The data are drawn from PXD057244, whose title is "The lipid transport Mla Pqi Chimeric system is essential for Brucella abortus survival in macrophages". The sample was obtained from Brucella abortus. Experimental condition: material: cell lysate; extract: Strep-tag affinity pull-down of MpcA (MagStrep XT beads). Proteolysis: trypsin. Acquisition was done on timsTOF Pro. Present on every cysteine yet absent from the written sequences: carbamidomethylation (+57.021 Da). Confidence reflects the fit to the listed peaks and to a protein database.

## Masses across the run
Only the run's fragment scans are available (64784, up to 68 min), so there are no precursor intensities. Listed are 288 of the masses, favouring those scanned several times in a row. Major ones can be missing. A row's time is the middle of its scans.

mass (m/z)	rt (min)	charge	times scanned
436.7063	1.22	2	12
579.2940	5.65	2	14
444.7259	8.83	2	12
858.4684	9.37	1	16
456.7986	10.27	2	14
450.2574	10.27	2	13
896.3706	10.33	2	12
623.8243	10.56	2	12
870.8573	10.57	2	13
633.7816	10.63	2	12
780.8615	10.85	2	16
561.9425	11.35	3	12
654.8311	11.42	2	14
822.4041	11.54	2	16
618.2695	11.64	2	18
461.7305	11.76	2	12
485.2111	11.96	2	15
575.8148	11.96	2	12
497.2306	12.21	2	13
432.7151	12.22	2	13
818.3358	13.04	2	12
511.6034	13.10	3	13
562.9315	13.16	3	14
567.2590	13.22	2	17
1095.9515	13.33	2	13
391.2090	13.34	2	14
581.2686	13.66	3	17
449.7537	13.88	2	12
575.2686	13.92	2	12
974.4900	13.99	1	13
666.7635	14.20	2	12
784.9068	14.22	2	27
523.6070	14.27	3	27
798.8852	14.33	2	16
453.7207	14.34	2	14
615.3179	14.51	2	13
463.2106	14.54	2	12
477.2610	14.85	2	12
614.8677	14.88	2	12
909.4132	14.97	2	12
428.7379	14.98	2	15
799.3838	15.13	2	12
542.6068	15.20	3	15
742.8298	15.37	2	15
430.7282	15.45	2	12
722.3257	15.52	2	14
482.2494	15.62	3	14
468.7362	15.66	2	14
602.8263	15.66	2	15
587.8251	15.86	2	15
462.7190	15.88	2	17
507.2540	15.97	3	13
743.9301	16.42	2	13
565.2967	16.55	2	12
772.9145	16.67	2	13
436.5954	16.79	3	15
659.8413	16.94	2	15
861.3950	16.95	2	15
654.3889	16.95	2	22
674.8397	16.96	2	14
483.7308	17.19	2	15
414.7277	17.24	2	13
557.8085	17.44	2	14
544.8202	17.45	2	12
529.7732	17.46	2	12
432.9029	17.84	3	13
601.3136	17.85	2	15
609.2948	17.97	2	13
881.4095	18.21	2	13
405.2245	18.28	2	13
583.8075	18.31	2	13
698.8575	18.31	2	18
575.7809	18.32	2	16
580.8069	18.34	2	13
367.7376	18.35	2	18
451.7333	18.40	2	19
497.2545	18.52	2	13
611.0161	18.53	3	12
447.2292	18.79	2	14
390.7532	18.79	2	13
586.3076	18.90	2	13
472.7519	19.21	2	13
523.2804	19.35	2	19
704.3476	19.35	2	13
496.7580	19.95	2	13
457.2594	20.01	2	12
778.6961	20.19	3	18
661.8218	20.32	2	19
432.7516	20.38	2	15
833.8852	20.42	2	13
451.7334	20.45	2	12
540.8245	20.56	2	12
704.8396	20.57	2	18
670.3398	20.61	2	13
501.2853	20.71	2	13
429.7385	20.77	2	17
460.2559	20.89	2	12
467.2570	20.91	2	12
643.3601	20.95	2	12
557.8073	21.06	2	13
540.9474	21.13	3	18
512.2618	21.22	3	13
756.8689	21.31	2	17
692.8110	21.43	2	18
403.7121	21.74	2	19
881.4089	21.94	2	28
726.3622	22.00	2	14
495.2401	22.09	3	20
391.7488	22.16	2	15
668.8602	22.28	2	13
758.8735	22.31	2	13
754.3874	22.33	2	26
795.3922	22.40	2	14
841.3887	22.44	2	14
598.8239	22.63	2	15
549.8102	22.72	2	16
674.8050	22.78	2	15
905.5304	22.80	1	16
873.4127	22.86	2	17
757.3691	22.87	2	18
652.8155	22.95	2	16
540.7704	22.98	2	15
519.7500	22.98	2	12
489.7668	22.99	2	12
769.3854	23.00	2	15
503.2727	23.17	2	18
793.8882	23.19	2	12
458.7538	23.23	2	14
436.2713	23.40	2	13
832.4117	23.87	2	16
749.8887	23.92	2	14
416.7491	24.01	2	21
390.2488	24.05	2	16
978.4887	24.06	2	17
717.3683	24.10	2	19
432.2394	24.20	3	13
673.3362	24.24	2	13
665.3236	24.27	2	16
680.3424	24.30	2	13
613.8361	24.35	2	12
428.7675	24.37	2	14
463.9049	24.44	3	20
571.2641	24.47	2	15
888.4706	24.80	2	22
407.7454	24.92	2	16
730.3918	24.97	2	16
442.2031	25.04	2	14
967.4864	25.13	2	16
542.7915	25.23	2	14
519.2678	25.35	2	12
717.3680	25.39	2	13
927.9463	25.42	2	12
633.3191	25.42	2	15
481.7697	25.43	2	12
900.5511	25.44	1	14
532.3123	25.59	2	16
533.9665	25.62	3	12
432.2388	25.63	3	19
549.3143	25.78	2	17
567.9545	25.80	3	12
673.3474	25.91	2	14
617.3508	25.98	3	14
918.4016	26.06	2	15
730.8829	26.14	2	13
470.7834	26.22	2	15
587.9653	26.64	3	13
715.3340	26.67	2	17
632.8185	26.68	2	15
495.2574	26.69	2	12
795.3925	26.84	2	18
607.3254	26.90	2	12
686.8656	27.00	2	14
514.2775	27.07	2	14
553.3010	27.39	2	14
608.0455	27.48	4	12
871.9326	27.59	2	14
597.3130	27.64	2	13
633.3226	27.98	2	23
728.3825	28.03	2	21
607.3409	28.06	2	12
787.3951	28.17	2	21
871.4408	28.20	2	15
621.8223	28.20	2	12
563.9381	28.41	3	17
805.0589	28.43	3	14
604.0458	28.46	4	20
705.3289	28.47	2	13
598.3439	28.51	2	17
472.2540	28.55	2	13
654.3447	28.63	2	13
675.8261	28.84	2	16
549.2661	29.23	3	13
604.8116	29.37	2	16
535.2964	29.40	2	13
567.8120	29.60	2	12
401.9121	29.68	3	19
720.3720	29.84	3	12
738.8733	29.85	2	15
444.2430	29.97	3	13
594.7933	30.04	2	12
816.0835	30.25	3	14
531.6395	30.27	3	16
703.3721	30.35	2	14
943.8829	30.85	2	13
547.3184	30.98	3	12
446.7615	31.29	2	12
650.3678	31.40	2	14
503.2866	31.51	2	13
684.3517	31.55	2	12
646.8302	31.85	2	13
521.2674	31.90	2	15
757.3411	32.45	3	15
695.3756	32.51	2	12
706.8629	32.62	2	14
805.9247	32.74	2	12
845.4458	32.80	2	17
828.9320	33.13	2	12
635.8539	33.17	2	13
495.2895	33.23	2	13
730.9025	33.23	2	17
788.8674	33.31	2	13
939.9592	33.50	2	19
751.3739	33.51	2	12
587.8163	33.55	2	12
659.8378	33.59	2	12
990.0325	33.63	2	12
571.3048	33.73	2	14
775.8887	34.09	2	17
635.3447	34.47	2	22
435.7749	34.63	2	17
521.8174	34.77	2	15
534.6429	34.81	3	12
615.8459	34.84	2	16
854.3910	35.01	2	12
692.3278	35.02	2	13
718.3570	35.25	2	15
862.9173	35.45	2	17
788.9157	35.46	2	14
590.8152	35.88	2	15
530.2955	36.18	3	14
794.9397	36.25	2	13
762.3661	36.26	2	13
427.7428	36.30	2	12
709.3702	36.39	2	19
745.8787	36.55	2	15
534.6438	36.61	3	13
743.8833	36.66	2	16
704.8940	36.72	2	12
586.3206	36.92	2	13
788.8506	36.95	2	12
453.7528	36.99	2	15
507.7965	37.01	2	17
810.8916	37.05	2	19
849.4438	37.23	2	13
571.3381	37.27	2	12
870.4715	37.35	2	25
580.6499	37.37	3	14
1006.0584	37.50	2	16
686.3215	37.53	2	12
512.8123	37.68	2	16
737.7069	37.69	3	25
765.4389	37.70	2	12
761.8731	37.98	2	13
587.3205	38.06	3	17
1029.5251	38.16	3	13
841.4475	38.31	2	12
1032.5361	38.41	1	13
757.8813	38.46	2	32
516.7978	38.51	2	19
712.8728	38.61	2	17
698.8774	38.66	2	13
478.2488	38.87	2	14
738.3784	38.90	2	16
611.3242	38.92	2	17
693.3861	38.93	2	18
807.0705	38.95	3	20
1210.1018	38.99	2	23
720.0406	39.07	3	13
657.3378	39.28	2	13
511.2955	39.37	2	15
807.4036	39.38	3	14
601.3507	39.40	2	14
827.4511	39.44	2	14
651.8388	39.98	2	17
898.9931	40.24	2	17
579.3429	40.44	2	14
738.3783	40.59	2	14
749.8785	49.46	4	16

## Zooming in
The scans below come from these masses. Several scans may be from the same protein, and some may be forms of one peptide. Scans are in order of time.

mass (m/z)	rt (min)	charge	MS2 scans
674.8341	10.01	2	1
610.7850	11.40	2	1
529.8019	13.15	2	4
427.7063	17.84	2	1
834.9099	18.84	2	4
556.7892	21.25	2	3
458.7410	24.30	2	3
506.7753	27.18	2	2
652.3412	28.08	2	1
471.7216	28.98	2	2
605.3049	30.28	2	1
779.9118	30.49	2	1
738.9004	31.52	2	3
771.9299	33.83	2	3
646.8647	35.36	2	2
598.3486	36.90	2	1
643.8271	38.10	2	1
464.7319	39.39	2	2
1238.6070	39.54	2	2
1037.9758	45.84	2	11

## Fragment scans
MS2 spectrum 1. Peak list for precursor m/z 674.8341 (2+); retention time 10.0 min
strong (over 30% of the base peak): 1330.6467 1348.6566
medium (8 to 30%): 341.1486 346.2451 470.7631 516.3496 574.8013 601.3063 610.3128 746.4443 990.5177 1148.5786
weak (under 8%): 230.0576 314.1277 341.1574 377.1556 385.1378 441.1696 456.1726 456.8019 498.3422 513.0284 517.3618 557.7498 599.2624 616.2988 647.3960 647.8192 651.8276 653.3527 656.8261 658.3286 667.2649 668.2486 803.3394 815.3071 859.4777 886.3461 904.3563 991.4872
Ranked matches: {"EAGTDETEAVAKK": "confident, 99%"}
Source protein: Hypothetical branched-chain amino acid ABC transporter, periplasmic amino acid-binding protein (BruAb2_0280, Q579H0)
Peaks accounted for: 341.1486 b4-18, 346.2451 y3, 456.1726 b5-18, 516.3496 y5, 574.8013 y11^2, 601.3063 y12-18^2, 610.3128 y12^2, 746.4443 y7, 815.3071 b8-18, 886.3461 b9-18, 904.3563 b9, 990.5177 y9, 1148.5786 y11, 1348.6566 p

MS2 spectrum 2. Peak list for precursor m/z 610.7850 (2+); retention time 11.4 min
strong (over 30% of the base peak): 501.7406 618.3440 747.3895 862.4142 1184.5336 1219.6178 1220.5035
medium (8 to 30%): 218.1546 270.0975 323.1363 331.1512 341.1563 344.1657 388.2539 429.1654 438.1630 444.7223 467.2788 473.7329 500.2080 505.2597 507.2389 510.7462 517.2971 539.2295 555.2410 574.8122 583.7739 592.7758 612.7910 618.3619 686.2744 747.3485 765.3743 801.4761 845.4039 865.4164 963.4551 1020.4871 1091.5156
Against scan 1, this peptide measures about 128.10 Da lighter. Moved by the same mass, divided by the ion's charge: scan 1's y5 to 388.2539 (y4 here), y7 to 618.3440 (y6 here), y9 to 862.4142 (y8 here), y11 to 1020.4871 (y10 here), y11^2 to 510.7462 (y10^2 here).
Ranked matches: {"EAGTDETEAVAK": "confident, 99%"}
Source protein: Hypothetical branched-chain amino acid ABC transporter, periplasmic amino acid-binding protein (BruAb2_0280, Q579H0)
Peaks accounted for: 388.2539 y4, 501.7406 y10-18^2, 510.7462 y10^2, 517.2971 y5, 618.3440 y6, 747.3895 y7, 862.4142 y8, 963.4551 y9, 1020.4871 y10, 1091.5156 y11

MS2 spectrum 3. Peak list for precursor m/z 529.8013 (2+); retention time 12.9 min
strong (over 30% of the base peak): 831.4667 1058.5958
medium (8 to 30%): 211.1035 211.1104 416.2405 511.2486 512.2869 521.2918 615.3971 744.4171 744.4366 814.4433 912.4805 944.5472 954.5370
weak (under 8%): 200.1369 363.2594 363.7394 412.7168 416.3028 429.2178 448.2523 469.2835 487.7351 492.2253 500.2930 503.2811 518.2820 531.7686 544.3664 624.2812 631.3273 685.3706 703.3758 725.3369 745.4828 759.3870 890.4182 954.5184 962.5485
Ranked matches: none found

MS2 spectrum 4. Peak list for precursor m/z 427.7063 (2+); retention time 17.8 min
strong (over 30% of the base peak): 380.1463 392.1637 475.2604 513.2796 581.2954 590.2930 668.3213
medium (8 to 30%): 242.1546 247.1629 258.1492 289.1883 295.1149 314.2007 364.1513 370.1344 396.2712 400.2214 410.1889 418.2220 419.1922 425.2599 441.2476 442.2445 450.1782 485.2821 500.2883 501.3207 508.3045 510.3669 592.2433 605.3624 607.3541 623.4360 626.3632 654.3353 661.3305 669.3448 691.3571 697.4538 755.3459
Ranked matches: {"WSYEAAK": "probable, 95%"}
Source protein: Hypothetical branched-chain amino acid ABC transporter, periplasmic amino acid-binding protein (BruAb2_0280, Q579H0)
Peaks accounted for: 289.1883 y3, 364.1513 int(YEA), 380.1463 int(SYE), 400.2214 y4-18, 418.2220 y4, 419.1922 p-17^2, 581.2954 y5, 668.3213 y6

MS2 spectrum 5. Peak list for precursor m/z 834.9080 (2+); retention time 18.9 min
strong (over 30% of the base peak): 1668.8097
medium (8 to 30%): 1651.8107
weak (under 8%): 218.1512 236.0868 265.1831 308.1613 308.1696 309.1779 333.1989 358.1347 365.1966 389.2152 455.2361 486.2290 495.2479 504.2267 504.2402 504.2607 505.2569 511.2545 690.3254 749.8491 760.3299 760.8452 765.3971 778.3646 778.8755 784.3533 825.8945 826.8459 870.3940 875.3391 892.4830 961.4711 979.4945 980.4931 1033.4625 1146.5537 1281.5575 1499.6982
Ranked matches: unidentified

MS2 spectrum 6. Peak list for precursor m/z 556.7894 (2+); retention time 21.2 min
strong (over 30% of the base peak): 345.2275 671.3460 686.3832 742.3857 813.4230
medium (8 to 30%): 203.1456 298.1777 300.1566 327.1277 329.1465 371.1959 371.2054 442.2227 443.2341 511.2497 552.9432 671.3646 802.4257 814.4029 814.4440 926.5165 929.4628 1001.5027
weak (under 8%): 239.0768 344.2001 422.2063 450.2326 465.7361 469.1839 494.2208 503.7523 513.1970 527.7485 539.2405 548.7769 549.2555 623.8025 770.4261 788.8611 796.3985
Ranked matches: {"DAIAANPDIGR": "confident, 99%"}
Source protein: D-aminopeptidase, hypothetical (BruAb2_0693, Q577T4)
Peaks accounted for: 300.1566 b3, 345.2275 y3, 371.1959 b4, 442.2227 b5, 539.2405 b6-17, 671.3460 y6, 742.3857 y7, 796.3985 y8-17, 813.4230 y8, 926.5165 y9

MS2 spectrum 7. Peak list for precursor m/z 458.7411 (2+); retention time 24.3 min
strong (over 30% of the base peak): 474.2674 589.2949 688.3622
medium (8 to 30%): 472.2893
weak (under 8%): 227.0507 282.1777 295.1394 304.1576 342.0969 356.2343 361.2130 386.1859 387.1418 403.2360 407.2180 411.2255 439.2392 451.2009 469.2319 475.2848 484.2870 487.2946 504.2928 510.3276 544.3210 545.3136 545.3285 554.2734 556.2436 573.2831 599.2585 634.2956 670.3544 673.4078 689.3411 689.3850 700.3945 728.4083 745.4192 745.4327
Ranked matches: {"DIVDAVER": "confident, 99%"}
Source protein: PTS system, IIA component (BruAb1_2069, Q57AG5)
Peaks accounted for: 474.2674 y4, 589.2949 y5, 670.3544 y6-18, 688.3622 y6

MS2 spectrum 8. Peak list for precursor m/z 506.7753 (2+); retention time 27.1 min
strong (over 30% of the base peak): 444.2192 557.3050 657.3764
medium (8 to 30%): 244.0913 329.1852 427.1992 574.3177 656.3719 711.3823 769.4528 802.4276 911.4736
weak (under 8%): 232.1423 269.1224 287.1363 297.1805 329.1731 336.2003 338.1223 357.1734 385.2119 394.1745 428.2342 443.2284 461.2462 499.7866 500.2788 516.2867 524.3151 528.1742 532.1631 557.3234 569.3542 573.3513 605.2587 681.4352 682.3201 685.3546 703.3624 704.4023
Ranked matches: {"AGDLVLPDGR": "confident, 99%"}
Source protein: D-aminopeptidase, hypothetical (BruAb2_0693, Q577T4)
Peaks accounted for: 232.1423 y2, 244.0913 b3, 357.1734 b4, 427.1992 y4-17, 444.2192 y4, 557.3050 y5, 656.3719 y6, 769.4528 y7

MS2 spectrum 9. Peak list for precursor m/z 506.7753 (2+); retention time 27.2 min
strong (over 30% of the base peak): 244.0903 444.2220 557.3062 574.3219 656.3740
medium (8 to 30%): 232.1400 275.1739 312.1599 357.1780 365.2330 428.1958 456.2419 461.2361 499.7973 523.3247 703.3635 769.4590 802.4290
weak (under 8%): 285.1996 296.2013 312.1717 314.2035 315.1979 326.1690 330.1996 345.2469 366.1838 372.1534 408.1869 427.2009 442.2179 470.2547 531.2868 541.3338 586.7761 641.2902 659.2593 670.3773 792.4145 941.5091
The same precursor as scan 8 and at about the same time. Shared peaks include that scan's b3, b4, y2, y4, y5, y6 and y7.
Ranked matches: {"AGDLVLPDGR": "confident, 99%"}
Source protein: D-aminopeptidase, hypothetical (BruAb2_0693, Q577T4)
Peaks accounted for: 232.1400 y2, 244.0903 b3, 357.1780 b4, 444.2220 y4, 456.2419 b5, 557.3062 y5, 656.3740 y6, 769.4590 y7, 941.5091 y9

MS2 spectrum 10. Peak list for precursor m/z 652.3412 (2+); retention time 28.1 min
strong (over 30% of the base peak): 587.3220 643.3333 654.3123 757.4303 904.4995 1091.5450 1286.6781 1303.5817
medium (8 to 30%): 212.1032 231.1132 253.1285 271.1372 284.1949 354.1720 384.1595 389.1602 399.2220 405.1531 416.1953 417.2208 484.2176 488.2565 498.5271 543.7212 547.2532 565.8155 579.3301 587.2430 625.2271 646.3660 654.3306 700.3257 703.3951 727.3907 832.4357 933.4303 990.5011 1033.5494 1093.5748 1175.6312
Ranked matches: {"QAAEFGIVAGGQR": "confident, 99%"}
Source protein: Hypothetical branched-chain amino acid ABC transporter, periplasmic amino acid-binding protein (BruAb2_0280, Q579H0)
Peaks accounted for: 253.1285 b3-18, 271.1372 b3, 284.1949 int(IVA), 417.2208 y4, 488.2565 y5, 547.2532 b5, 587.2430 b6-17, 587.3220 y6, 643.3333 p-18^2, 700.3257 b7-17, 757.4303 y8, 904.4995 y9, 1033.5494 y10, 1175.6312 y12

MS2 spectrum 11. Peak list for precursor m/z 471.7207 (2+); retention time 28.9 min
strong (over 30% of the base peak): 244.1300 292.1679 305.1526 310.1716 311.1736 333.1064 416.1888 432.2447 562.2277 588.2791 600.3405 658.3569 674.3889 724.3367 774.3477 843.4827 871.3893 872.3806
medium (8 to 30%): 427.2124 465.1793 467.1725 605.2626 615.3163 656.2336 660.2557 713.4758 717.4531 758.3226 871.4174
Ranked matches: {"APWDYYK": "probable, 95%"}
Source protein: Hypothetical branched-chain amino acid ABC transporter, periplasmic amino acid-binding protein (BruAb2_0280, Q579H0)
Peaks accounted for: 292.1679 y2-18, 310.1716 y2, 774.3477 y5, 871.3893 y6

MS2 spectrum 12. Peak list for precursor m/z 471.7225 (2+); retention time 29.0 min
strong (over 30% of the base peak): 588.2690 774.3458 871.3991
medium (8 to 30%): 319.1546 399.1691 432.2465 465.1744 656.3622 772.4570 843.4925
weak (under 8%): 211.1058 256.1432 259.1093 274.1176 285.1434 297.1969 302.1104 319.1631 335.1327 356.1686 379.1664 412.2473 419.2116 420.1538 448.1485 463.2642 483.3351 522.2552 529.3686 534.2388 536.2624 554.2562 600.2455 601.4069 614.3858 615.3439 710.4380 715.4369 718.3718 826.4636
Ranked matches: {"APWDYYK": "probable, 95%"}
Source protein: Hypothetical branched-chain amino acid ABC transporter, periplasmic amino acid-binding protein (BruAb2_0280, Q579H0)
Peaks accounted for: 379.1664 y5-17^2, 399.1691 int(PWD), 465.1744 int(WDY), 588.2690 y4, 774.3458 y5, 871.3991 y6
Apparently also in the isolation window: VAVQLLGDK (2+, m/z 471.78): 319.1631 y3, 432.2465 y4, 772.4570 y7, 843.4925 y8

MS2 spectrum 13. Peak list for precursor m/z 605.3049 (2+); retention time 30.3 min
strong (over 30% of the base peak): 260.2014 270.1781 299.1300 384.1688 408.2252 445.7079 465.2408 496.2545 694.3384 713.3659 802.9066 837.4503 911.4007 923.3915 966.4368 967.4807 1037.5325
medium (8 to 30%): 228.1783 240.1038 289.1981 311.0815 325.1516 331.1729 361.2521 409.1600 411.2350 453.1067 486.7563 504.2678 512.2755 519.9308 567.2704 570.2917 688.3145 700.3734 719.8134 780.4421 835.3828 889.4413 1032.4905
Ranked matches: no peptide assigned

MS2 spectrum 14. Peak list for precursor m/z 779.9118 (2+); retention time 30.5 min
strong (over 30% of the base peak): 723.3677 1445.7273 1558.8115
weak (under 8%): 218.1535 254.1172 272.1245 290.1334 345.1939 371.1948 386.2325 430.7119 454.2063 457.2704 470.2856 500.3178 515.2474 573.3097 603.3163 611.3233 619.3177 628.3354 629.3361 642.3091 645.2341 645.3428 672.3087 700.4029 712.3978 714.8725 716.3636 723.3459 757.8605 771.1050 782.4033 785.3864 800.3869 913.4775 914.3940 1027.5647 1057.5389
Ranked matches: unidentified

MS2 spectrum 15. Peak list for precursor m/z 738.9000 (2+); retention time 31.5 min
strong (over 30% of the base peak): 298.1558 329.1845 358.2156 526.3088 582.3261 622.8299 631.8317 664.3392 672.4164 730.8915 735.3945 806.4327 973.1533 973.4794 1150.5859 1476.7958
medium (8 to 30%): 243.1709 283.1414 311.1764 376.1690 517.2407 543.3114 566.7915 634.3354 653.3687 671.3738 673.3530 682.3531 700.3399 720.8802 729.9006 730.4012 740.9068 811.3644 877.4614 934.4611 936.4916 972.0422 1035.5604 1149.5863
Ranked matches: {"ITINTGAATSELTGK": "confident, 99%"}
Source protein: Hypothetical branched-chain amino acid ABC transporter, periplasmic amino acid-binding protein (BruAb2_0280, Q579H0)
Peaks accounted for: 543.3114 b5, 582.3261 b6-18, 622.8299 y13-18^2, 631.8317 y13^2, 634.3354 y6, 653.3687 b7-18, 671.3738 b7, 673.3530 y14-18^2, 682.3531 y14^2, 729.9006 p-18^2, 730.4012 p-18^2 iso1, 735.3945 y7, 806.4327 y8, 877.4614 y9, 1149.5863 y12, 1150.5859 y12 iso1, 1476.7958 p

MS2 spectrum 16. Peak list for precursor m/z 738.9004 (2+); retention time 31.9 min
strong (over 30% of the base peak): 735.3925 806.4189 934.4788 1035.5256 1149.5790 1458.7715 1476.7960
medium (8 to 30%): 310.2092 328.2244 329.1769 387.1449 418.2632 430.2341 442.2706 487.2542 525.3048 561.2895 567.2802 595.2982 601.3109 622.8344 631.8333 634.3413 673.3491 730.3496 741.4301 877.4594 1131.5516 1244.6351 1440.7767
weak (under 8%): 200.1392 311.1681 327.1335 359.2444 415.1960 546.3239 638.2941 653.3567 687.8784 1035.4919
Same precursor as scan 15 and at about the same time. The peaks in common include scan 15's y6, y7, y8, y9, y12 and y13^2.
Ranked matches: {"ITINTGAATSELTGK": "confident, 99%"}
Source protein: Hypothetical branched-chain amino acid ABC transporter, periplasmic amino acid-binding protein (BruAb2_0280, Q579H0)
Peaks accounted for: 310.2092 b3-18, 328.2244 b3, 418.2632 y4, 430.2341 y9-18^2, 442.2706 b4, 525.3048 b5-18, 622.8344 y13-18^2, 631.8333 y13^2, 634.3413 y6, 653.3567 b7-18, 673.3491 y14-18^2, 735.3925 y7, 806.4189 y8, 877.4594 y9, 934.4788 y10, 1035.5256 y11, 1131.5516 y12-18, 1149.5790 y12, 1244.6351 y13-18, 1476.7960 p

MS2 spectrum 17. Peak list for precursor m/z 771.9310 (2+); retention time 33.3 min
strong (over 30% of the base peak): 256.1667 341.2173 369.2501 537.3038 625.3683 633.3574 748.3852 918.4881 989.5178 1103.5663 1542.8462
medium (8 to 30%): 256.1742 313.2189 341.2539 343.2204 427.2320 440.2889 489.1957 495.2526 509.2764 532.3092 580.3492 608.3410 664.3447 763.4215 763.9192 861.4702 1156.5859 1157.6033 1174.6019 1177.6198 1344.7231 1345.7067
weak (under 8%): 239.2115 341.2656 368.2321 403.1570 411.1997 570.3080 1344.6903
Ranked matches: {"VVGLANAGLDTSNAIK": "confident, 99%"}
Source protein: Hypothetical branched-chain amino acid ABC transporter, periplasmic amino acid-binding protein (BruAb2_0280, Q579H0)
Peaks accounted for: 256.1667 b3, 341.2173 int(VGLA), 341.2539 a4, 369.2501 b4, 440.2889 b5, 532.3092 y5, 537.3038 b6-17, 608.3410 b7-17, 625.3683 b7, 633.3574 y6, 664.3447 y14-17^2, 748.3852 y7, 763.4215 p-17^2, 763.9192 p-17^2 iso1, 861.4702 y8, 918.4881 y9, 989.5178 y10, 1103.5663 y11, 1156.5859 y12-18, 1174.6019 y12, 1344.7231 y14, 1542.8462 p

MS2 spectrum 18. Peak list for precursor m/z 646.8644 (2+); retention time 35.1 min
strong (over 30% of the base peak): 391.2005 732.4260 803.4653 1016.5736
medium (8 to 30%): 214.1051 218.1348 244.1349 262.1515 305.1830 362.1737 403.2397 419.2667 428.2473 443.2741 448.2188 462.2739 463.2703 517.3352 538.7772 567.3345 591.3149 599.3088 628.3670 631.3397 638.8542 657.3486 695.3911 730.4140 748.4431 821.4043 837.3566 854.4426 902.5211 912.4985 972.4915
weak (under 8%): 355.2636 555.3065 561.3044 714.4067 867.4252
Ranked matches: {"YINVASQVLTGK": "confident, 99%"}
Source protein: PTS system, IIA component (BruAb1_2069, Q57AG5)
Peaks accounted for: 305.1830 y3, 391.2005 b3, 517.3352 y5, 561.3044 b5, 628.3670 y6-17, 732.4260 y7, 803.4653 y8, 1016.5736 y10

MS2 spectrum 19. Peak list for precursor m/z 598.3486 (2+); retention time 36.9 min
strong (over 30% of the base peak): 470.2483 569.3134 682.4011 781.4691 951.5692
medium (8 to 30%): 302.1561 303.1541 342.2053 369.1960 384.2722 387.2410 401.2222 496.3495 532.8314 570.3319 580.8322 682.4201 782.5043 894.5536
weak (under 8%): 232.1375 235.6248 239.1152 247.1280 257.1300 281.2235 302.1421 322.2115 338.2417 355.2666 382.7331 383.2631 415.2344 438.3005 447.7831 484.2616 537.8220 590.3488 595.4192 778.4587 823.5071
Ranked matches: {"MIGLVLVTHGR": "probable, 90%"}
Source protein: PTS system, IIA component (BruAb1_2069, Q57AG5)
Peaks accounted for: 232.1375 y2, 239.1152 int(TH), 302.1561 b3, 369.1960 y3, 383.2631 int(IGLV), 387.2410 a4, 415.2344 b4, 447.7831 y8^2, 470.2483 y4, 532.8314 y10^2, 569.3134 y5, 682.4011 y6, 781.4691 y7, 894.5536 y8, 951.5692 y9

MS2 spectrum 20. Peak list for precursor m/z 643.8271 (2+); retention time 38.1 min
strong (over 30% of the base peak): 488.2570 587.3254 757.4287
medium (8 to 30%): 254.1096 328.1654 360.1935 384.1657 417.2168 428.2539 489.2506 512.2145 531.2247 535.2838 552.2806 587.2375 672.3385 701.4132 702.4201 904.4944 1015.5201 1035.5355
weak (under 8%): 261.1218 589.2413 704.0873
Against scan 10, the neutral mass is about 17.03 Da lighter. Recurring here: scan 10's y4, y5, y6, y8 and y9. Moved by the same mass: scan 10's b3 to 254.1096.
Ranked matches: {"(-17.03)-QAAEFGIVAGGQR": "confident, 99%"}
Source protein: Hypothetical branched-chain amino acid ABC transporter, periplasmic amino acid-binding protein (BruAb2_0280, Q579H0)
Peaks accounted for: 254.1096 b3, 360.1935 y3, 417.2168 y4, 488.2570 y5, 512.2145 b5-18, 587.2375 b6, 587.3254 y6, 757.4287 y8, 904.4944 y9, 1015.5201 y10-18

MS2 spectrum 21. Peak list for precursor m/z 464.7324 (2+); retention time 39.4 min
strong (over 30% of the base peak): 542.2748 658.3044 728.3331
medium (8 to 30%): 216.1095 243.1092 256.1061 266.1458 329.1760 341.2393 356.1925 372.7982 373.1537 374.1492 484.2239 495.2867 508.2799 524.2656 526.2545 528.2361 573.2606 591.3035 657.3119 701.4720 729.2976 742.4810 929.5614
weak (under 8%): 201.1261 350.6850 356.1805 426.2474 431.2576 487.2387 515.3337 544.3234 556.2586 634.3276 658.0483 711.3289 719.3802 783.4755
Ranked matches: {"SLADWLSH": "confident, 99%"}
Source protein: D-aminopeptidase, hypothetical (BruAb2_0693, Q577T4)
Peaks accounted for: 201.1261 b2, 243.1092 y2, 356.1925 y3, 373.1537 int(ADW), 524.2656 y4-18, 542.2748 y4, 573.2606 b5, 657.3119 y5, 728.3331 y6

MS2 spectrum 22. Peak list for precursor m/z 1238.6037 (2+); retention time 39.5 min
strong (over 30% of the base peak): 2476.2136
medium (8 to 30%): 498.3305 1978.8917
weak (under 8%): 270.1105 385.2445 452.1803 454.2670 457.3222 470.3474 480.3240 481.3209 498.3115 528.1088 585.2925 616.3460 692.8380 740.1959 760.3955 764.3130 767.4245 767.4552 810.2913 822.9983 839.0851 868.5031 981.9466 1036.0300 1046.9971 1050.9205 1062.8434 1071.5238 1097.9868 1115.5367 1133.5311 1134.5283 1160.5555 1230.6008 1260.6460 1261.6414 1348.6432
Ranked matches: {"VLATIPGDQAYMTPEESGCPLVK": "probable, 90%"}
Source protein: Hypothetical branched-chain amino acid ABC transporter, periplasmic amino acid-binding protein (BruAb2_0280, Q579H0)
Peaks accounted for: 270.1105 int(PGD), 385.2445 b4, 480.3240 b5-18, 498.3305 b5, 616.3460 y5, 760.3955 y7, 767.4245 b8, 1115.5367 y10, 1260.6460 b12, 1261.6414 b12 iso1, 1978.8917 y18, 2476.2136 p

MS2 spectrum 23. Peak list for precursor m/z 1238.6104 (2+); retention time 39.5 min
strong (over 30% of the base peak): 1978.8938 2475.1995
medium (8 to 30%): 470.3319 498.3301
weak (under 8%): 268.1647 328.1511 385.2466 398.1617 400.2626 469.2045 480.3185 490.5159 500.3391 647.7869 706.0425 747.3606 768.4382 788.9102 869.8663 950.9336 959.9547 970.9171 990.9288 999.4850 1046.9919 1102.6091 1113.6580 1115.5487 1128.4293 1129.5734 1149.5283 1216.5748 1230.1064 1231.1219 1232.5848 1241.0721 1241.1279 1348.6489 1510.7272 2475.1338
Same precursor as scan 22 and at about the same time. Shared peaks include scan 22's b4, b5, y10 and y18.
Ranked matches: {"VLATIPGDQAYMTPEESGCPLVK": "possible, 60%"}
Source protein: Hypothetical branched-chain amino acid ABC transporter, periplasmic amino acid-binding protein (BruAb2_0280, Q579H0), if the peptide is right
Peaks accounted for: 268.1647 int(IPG), 328.1511 int(TPE), 385.2466 b4, 469.2045 int(PGDQA), 470.3319 a5, 480.3185 b5-18, 498.3301 b5, 1115.5487 y10, 1129.5734 b11, 1216.5748 y11, 1230.1064 p-17^2, 1978.8938 y18

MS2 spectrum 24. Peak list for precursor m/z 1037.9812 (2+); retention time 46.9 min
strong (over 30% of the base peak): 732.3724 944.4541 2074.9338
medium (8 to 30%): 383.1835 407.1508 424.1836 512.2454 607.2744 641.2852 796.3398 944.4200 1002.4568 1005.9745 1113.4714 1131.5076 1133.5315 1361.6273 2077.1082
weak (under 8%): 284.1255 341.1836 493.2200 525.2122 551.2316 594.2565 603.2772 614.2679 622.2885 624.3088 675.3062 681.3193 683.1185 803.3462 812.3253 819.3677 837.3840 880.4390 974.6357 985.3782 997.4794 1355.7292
Ranked matches: no peptide assigned

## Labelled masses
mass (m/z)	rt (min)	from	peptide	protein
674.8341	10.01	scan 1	EAGTDETEAVAKK	Hypothetical branched-chain amino acid ABC transporter, periplasmic amino acid-binding protein (Q579H0)
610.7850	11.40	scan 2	EAGTDETEAVAK	Hypothetical branched-chain amino acid ABC transporter, periplasmic amino acid-binding protein (Q579H0)
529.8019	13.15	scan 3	no label	-
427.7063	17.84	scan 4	WSYEAAK	Hypothetical branched-chain amino acid ABC transporter, periplasmic amino acid-binding protein (Q579H0)
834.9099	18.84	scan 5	no label	-
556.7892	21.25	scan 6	DAIAANPDIGR	D-aminopeptidase, hypothetical (Q577T4)
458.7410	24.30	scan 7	DIVDAVER	PTS system, IIA component (Q57AG5)
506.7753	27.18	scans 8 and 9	AGDLVLPDGR	D-aminopeptidase, hypothetical (Q577T4)
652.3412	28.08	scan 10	QAAEFGIVAGGQR	Hypothetical branched-chain amino acid ABC transporter, periplasmic amino acid-binding protein (Q579H0)
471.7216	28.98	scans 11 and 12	APWDYYK	Hypothetical branched-chain amino acid ABC transporter, periplasmic amino acid-binding protein (Q579H0)
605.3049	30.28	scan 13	no label	-
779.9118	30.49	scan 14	no label	-
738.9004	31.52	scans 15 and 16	ITINTGAATSELTGK	Hypothetical branched-chain amino acid ABC transporter, periplasmic amino acid-binding protein (Q579H0)
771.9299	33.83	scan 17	VVGLANAGLDTSNAIK	Hypothetical branched-chain amino acid ABC transporter, periplasmic amino acid-binding protein (Q579H0)
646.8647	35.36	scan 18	YINVASQVLTGK	PTS system, IIA component (Q57AG5)
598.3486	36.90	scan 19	MIGLVLVTHGR	PTS system, IIA component (Q57AG5)
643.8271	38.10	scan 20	(-17.03)-QAAEFGIVAGGQR	Hypothetical branched-chain amino acid ABC transporter, periplasmic amino acid-binding protein (Q579H0)
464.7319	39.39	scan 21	SLADWLSH	D-aminopeptidase, hypothetical (Q577T4)
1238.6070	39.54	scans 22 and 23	VLATIPGDQAYMTPEESGCPLVK	Hypothetical branched-chain amino acid ABC transporter, periplasmic amino acid-binding protein (Q579H0)
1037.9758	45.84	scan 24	no label	-

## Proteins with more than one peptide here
- Scans 1, 2, 4, 10, 11, 12, 15, 16, 17, 20 and 22: 8 peptides of Hypothetical branched-chain amino acid ABC transporter, periplasmic amino acid-binding protein (BruAb2_0280, Q579H0). These scans cover residues 47-53, 120-134, 221-249, 320-332 and 371-400 of its 401 residues. Scan 23 may belong here too.
- Scans 6, 8, 9 and 21: 3 peptides of D-aminopeptidase, hypothetical (BruAb2_0693, Q577T4). These scans cover residues 107-117, 205-214 and 333-340 of its 340 residues.
- Scans 7, 18 and 19: 3 peptides of PTS system, IIA component (BruAb1_2069, Q57AG5). These scans cover residues 1-11, 47-54 and 122-133 of its 133 residues.